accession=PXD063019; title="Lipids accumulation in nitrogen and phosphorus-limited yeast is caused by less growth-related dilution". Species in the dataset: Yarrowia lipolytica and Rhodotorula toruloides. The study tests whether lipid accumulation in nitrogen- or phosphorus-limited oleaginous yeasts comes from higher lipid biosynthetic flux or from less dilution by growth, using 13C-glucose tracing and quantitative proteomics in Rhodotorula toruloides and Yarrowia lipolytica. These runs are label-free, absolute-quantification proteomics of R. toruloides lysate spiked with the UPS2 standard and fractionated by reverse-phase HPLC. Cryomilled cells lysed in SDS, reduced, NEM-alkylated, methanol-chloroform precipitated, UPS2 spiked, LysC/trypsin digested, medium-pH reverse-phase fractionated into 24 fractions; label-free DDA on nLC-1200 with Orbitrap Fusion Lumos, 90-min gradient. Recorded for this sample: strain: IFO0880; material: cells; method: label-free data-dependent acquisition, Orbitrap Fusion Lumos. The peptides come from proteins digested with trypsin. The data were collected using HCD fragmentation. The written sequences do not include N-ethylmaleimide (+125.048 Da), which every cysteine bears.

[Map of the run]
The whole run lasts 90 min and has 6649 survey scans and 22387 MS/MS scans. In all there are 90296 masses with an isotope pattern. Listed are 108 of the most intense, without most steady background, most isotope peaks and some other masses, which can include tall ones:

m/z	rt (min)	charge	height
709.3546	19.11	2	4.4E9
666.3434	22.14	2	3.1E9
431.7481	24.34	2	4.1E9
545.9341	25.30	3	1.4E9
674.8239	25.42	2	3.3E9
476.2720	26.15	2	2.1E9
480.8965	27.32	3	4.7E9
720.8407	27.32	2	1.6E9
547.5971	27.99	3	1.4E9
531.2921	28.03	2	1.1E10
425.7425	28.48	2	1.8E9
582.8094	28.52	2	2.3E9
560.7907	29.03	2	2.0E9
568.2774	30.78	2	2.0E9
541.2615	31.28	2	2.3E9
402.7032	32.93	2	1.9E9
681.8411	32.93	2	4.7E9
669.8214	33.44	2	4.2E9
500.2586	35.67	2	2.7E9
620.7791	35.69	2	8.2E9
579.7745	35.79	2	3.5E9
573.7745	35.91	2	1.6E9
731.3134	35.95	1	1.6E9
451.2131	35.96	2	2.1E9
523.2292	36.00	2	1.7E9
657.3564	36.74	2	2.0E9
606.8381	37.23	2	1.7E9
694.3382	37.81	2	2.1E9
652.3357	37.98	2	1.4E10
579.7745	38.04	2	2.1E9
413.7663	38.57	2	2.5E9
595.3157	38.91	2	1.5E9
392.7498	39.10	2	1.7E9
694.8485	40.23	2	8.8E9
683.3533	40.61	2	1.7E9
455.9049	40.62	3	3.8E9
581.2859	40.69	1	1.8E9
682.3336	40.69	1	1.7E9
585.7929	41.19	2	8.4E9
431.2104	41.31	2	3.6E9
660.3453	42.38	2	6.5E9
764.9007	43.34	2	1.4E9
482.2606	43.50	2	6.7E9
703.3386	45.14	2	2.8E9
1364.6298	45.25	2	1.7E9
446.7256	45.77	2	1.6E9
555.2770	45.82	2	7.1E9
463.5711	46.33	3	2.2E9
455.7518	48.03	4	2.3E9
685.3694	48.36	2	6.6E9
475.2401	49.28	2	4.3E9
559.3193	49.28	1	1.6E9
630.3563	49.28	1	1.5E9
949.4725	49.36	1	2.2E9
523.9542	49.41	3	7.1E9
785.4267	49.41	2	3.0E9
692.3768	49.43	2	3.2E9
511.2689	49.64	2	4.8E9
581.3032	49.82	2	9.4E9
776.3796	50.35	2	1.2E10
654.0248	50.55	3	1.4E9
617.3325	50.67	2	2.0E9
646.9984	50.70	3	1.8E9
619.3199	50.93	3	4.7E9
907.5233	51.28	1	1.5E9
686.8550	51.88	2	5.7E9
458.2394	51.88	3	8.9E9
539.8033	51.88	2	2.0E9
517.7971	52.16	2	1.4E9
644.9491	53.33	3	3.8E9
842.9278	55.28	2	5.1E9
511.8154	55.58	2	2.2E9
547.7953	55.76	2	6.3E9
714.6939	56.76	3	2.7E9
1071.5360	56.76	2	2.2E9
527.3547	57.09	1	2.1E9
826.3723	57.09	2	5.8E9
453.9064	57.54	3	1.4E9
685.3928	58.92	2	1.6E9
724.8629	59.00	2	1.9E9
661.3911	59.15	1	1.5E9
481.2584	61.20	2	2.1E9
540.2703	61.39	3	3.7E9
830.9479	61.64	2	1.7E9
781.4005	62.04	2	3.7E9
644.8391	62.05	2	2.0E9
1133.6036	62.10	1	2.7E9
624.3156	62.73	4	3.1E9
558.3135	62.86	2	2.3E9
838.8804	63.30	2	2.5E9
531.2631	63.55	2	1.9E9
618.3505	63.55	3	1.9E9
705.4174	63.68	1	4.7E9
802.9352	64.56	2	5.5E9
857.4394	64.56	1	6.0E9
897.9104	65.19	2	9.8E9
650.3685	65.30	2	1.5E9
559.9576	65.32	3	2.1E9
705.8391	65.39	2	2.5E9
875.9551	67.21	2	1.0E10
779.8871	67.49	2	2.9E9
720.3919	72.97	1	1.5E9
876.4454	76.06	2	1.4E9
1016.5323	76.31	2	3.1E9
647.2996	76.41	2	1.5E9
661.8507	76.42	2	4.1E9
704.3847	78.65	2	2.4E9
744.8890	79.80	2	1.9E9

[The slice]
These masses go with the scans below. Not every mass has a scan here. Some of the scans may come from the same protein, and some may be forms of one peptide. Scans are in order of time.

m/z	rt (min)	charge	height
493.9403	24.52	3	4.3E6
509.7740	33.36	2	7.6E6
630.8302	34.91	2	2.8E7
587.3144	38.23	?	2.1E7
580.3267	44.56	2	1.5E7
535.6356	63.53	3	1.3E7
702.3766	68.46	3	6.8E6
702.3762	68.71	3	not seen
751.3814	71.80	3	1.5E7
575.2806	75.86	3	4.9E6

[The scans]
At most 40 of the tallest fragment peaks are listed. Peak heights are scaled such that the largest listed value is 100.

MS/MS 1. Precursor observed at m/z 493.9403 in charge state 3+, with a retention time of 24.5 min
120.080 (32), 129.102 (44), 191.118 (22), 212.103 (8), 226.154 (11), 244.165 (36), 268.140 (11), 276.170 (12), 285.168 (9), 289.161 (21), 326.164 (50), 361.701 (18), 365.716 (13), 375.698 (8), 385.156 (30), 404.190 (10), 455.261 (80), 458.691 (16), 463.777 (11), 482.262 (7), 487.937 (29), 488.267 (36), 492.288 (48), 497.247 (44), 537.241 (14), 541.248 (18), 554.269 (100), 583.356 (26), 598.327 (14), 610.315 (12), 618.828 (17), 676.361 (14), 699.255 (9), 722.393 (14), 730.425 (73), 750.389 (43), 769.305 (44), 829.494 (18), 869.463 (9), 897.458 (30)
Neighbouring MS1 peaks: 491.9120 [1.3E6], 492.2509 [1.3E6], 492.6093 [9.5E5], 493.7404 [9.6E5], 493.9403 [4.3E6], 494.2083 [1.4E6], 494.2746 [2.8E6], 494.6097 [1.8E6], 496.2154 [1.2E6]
Candidate sequences:
#1 QRPDGPVFKPNPK	0.99
From: GATA-type domain-containing protein (AAT19DRAFT_12931, A0A2T0AD33)
Ions assigned:
immonium F 120.080
y1-H2O 129.102
int. PN 212.103
y2-H2O 226.154
y2 244.165
b2-NH3 268.140
int. FK 276.170
b2 285.168
b6^2 326.164
y6^2 365.716
b7^2 375.698
y4 455.261
y8^2 463.777
prec-H2O^3 487.937
prec-NH3^3 488.267
y9^2 492.288
b4 497.247
b5-NH3 537.241
b5 554.269
y5 583.356
y11^2 598.327
b11-NH3^2 610.315
b11^2 618.828
a7 722.393
y6 730.425
b7 750.389
y7 829.494
a8 869.463
b8 897.458

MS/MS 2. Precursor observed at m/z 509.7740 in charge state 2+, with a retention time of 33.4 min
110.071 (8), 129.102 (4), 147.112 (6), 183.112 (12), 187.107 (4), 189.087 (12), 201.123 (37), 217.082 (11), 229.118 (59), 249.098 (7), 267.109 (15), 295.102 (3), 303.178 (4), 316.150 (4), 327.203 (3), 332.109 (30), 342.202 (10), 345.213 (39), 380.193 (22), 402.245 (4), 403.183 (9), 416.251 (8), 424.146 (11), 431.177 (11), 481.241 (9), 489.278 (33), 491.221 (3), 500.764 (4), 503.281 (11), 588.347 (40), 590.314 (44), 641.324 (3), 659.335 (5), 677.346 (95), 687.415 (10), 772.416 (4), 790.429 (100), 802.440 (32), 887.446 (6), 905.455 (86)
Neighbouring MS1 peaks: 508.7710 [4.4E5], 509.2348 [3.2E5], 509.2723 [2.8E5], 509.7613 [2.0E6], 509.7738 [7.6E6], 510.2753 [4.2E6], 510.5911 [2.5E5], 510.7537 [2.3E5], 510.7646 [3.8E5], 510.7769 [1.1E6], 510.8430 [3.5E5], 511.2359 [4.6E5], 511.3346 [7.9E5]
Candidate sequences:
#1 IDLSSSAPTK	0.50
#2 LDLSSSAPTK	0.50
Mass alone cannot separate the I and L versions.
From: Receptor-activated Ca2+-permeable cation channel (AAT19DRAFT_16534, A0A2T0A3N5)
Ions assigned (best match):
y1-H2O 129.102
y1 147.112
a2 201.123
b2 229.118
int. DLS 316.150
y3-H2O 327.203
b3 342.202
y3 345.213
int. DLSS 403.183
y4 416.251
prec-H2O^2 500.764
y5 503.281
y6 590.314
y7-H2O 659.335
y7 677.346
y8-H2O 772.416
y8 790.429
y9-H2O 887.446
y9 905.455
Likely co-fragmented peptide: SEDVVSVAGR [z=2] - b2 217.082, y3 303.178, b3 332.109, y4 402.245, b4 431.177, y5 489.278, y6 588.347, y7 687.415, y8 802.440

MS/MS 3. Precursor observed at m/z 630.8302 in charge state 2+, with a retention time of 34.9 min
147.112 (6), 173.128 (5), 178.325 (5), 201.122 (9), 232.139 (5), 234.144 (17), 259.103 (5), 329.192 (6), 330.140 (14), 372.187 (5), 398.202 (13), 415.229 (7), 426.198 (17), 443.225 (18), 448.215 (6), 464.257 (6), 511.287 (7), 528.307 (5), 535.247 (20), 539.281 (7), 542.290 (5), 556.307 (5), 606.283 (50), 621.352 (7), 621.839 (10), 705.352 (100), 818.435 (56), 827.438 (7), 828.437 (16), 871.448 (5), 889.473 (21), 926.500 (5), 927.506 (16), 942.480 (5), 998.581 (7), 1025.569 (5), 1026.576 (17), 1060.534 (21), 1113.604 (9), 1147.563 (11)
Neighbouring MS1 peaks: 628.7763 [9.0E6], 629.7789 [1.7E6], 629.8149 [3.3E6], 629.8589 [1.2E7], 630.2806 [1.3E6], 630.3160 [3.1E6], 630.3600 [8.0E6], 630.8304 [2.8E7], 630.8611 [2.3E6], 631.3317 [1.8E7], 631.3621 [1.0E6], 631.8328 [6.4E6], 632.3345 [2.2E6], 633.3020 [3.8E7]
Candidate sequences:
#1 LSGNAIVASSEGR	0.99
From: PAN2-PAN3 deadenylation complex catalytic subunit PAN2 (FGENESH: predicted gene_1.187, A0A0K3CB17)
Ions assigned:
a2 173.128
b2 201.122
y2 232.139
int. SGN 259.103
int. SGNA 330.140
b4 372.187
a5 415.229
b5-NH3 426.198
b5 443.225
y4 448.215
y5 535.247
b6-NH3 539.281
b6 556.307
y6 606.283
y7 705.352
y8 818.435
y9 889.473
y11 1060.534
y12 1147.563

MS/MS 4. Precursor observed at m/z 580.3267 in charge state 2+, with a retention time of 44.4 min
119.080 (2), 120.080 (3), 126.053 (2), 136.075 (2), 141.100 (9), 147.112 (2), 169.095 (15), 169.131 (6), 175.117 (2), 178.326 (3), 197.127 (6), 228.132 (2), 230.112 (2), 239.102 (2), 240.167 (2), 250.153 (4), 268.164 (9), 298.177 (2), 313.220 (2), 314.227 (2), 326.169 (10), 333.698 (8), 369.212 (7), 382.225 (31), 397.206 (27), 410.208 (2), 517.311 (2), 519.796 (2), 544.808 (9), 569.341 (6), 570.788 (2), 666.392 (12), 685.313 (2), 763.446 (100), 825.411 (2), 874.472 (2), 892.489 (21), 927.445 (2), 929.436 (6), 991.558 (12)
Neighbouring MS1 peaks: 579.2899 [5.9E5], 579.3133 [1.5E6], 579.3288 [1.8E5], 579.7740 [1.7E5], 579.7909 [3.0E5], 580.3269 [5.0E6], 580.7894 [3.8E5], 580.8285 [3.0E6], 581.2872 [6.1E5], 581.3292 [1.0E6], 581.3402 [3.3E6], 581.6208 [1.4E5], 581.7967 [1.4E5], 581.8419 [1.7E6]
Candidate sequences:
#1 APVEPPPSLPR	0.99
From: PAN2-PAN3 deadenylation complex catalytic subunit PAN2 (FGENESH: predicted gene_1.187, A0A0K3CB17)
Ions assigned:
a2 141.100
b2 169.095
int. PV-CO 169.131
y1 175.117
int. PV 197.127
a3 240.167
b3-H2O 250.153
b3 268.164
int. PSL 298.177
int. PVE 326.169
y6^2 333.698
a4 369.212
y7^2 382.225
b4 397.206
y10^2 544.808
y5 569.341
y6 666.392
y7 763.446
y8-H2O 874.472
y8 892.489
y9 991.558

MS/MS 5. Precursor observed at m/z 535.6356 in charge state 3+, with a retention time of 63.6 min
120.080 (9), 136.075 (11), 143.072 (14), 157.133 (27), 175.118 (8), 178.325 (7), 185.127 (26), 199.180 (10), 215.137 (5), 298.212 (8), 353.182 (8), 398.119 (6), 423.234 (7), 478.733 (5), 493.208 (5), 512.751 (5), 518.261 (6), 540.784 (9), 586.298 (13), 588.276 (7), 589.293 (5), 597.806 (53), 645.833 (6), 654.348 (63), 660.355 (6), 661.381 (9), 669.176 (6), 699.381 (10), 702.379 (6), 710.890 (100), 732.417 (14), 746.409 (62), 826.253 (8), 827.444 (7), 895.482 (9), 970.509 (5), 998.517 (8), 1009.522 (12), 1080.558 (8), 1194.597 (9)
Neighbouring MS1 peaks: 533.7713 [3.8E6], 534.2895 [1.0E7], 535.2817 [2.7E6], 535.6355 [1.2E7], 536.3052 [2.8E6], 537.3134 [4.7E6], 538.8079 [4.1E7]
Candidate sequences:
#1 LALLNANYAMNRLK	0.99
From: glycine dehydrogenase (aminomethyl-transferring) (AAT19DRAFT_10205, A0A2T0A010)
Ions assigned:
immonium Y 136.075
a2 157.133
b2 185.127
b3 298.212
y9^2 540.784
y10-NH3^2 589.293
y10^2 597.806
y11-NH3^2 645.833
y11^2 654.348
y5 661.381
y12-NH3^2 702.379
y12^2 710.890
y6 732.417
y13^2 746.409
y7 895.482
y8 1009.522
y9 1080.558
y10 1194.597

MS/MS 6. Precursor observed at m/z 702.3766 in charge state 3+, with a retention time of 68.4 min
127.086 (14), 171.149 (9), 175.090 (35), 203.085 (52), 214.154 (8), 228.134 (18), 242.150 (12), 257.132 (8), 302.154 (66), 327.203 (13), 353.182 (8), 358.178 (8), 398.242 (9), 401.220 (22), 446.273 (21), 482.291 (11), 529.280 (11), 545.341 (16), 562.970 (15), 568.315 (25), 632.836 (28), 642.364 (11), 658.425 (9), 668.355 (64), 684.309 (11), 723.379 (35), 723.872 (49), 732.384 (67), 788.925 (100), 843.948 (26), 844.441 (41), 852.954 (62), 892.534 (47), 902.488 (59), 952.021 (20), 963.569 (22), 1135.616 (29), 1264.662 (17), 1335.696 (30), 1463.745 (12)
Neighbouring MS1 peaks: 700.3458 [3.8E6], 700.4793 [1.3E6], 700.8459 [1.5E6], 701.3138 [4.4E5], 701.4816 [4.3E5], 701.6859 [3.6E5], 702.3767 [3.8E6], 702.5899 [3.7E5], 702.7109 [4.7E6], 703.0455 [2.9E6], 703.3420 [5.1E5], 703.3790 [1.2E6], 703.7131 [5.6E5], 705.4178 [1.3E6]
Candidate sequences:
#1 AMVVQIQAEGDAPHLVSLAR	0.99
From: PAN2-PAN3 deadenylation complex catalytic subunit PAN2 (FGENESH: predicted gene_1.187, A0A0K3CB17)
Ions assigned:
a2 175.090
b2 203.085
int. QI-CO 214.154
int. VQ 228.134
int. QI 242.150
b3 302.154
int. VVQ 327.203
y7^2 398.242
b4 401.220
y4 446.273
y9^2 482.291
b5 529.280
y5 545.341
y11^2 568.315
y12^2 632.836
b6 642.364
y6 658.425
y13^2 668.355
y14-H2O^2 723.379
y14-NH3^2 723.872
y14^2 732.384
y15^2 788.925
y16-H2O^2 843.948
y16-NH3^2 844.441
y16^2 852.954
y8 892.534
y17^2 902.488
y18^2 952.021
y9 963.569
y11 1135.616
y12 1264.662
y13 1335.696

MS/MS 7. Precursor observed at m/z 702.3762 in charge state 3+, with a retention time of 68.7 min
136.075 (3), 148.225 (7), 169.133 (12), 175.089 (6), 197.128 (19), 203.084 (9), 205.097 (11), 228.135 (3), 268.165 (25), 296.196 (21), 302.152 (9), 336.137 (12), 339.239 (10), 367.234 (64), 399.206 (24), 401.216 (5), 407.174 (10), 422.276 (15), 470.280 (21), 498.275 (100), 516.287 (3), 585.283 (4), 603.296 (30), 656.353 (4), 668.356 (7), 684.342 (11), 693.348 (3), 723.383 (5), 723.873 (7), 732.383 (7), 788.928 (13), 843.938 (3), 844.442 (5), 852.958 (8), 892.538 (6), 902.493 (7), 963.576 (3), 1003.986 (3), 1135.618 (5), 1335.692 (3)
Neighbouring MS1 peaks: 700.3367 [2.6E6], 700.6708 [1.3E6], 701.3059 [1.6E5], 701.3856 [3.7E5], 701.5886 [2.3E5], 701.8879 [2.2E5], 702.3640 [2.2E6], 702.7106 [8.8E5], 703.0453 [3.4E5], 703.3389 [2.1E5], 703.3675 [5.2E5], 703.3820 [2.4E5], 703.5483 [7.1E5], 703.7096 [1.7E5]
Same precursor as scan 6 and at about the same time. The peaks in common include that scan's y9, y11, y13, y13^2, y14^2, y15^2, y16^2 and y17^2.
Candidate sequences:
#1 AMVVQIQAEGDAPHLVSLAR	0.90
From: PAN2-PAN3 deadenylation complex catalytic subunit PAN2 (FGENESH: predicted gene_1.187, A0A0K3CB17)
Ions assigned:
a2 175.089
b2 203.084
b3 302.152
b4 401.216
y13^2 668.356
y14-H2O^2 723.383
y14-NH3^2 723.873
y14^2 732.383
y15^2 788.928
y16-H2O^2 843.938
y16-NH3^2 844.442
y16^2 852.958
y8 892.538
y17^2 902.493
y9 963.576
y11 1135.618
y13 1335.692

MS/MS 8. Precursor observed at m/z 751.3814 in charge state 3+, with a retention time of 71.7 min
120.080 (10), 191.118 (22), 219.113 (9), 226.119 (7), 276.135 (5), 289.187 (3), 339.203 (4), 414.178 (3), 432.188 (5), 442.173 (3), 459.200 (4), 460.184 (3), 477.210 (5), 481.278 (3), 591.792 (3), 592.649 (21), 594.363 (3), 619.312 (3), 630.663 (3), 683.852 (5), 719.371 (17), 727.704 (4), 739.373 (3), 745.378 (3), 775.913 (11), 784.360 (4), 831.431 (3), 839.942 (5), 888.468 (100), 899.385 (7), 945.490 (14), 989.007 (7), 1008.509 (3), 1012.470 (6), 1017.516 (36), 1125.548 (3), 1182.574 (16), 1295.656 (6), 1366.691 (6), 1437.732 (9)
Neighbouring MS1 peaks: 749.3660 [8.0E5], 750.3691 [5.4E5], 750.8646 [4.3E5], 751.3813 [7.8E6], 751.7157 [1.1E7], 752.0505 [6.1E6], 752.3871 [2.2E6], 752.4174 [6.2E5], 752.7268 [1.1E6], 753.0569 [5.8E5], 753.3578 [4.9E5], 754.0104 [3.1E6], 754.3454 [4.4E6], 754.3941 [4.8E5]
Candidate sequences:
#1 AFGSNPQIAALGLIDHENDAAK	0.99
From: PAN2-PAN3 deadenylation complex catalytic subunit PAN2 (FGENESH: predicted gene_1.187, A0A0K3CB17)
Ions assigned:
immonium F 120.080
a2 191.118
b2 219.113
int. PQ 226.119
b3 276.135
y3 289.187
int. PQI 339.203
b5-H2O 459.200
b5-NH3 460.184
b5 477.210
int. PQIAA 481.278
y11^2 591.792
int. PQIAAL 594.363
y13^2 683.852
y14^2 719.371
y21^3 727.704
prec-H2O^3 745.378
y15^2 775.913
y7 784.360
y16-NH3^2 831.431
y16^2 839.942
y17^2 888.468
y8 899.385
y18^2 945.490
y19^2 989.007
y20-H2O^2 1008.509
y9 1012.470
y20^2 1017.516
y10 1125.548
y11 1182.574
y12 1295.656
y13 1366.691
y14 1437.732

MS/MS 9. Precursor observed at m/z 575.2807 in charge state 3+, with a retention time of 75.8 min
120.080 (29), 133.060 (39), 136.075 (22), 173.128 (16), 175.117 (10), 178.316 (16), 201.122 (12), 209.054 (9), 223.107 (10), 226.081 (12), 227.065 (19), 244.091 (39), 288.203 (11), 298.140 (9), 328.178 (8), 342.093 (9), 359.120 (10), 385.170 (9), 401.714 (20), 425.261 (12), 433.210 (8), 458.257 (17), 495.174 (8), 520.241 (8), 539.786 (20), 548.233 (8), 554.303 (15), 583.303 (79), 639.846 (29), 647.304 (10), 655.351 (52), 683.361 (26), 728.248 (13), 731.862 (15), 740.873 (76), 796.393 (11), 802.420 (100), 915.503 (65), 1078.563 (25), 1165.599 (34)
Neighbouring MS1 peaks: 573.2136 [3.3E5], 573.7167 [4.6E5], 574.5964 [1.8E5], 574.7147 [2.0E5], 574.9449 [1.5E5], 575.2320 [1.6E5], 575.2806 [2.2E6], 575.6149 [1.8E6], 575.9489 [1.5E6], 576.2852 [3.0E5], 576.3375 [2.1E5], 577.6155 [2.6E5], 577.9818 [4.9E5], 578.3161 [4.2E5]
Candidate sequences:
#1 DQDSLSYLFTEHLR	0.99
From: Geranylgeranyl transferase type-2 subunit beta (FGENESH: predicted gene_5.270, A0A0K3CAV0)
Ions assigned:
immonium F 120.080
immonium Y 136.075
int. SL-CO 173.128
y1 175.117
int. SL 201.122
b2-H2O 226.081
b2-NH3 227.065
b2 244.091
y2 288.203
y5^2 328.178
b3-NH3 342.093
b3 359.120
y6^2 401.714
y3 425.261
y7^2 458.257
y8^2 539.786
y4 554.303
y9^2 583.303
y10^2 639.846
y5 655.351
y11^2 683.361
y12-H2O^2 731.862
y12^2 740.873
y13-NH3^2 796.393
y6 802.420
y7 915.503
y8 1078.563
y9 1165.599

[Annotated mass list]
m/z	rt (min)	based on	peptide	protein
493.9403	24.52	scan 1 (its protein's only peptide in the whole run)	QRPDGPVFKPNPK	GATA-type domain-containing protein (A0A2T0AD33) (rests on one peptide)
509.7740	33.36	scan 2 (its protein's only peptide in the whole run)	IDLSSSAPTK (I or L uncertain)	Receptor-activated Ca2+-permeable cation channel (A0A2T0A3N5) (rests on one peptide)
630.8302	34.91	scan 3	LSGNAIVASSEGR	PAN2-PAN3 deadenylation complex catalytic subunit PAN2 (A0A0K3CB17)
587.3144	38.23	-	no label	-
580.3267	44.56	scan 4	APVEPPPSLPR	PAN2-PAN3 deadenylation complex catalytic subunit PAN2 (A0A0K3CB17)
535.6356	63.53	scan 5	LALLNANYAMNRLK	glycine dehydrogenase (aminomethyl-transferring) (A0A2T0A010)
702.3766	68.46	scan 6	AMVVQIQAEGDAPHLVSLAR	PAN2-PAN3 deadenylation complex catalytic subunit PAN2 (A0A0K3CB17)
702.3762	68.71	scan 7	AMVVQIQAEGDAPHLVSLAR	PAN2-PAN3 deadenylation complex catalytic subunit PAN2 (A0A0K3CB17)
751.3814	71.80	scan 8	AFGSNPQIAALGLIDHENDAAK	PAN2-PAN3 deadenylation complex catalytic subunit PAN2 (A0A0K3CB17)
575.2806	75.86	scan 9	DQDSLSYLFTEHLR	Geranylgeranyl transferase type-2 subunit beta (A0A0K3CAV0)

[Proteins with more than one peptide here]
- Scans 3, 4, 6, 7 and 8: 4 peptides of PAN2-PAN3 deadenylation complex catalytic subunit PAN2 (FGENESH: predicted gene_1.187, A0A0K3CB17). These scans cover residues 257-269, 572-593, 802-821 and 1122-1132 of its 1176 residues.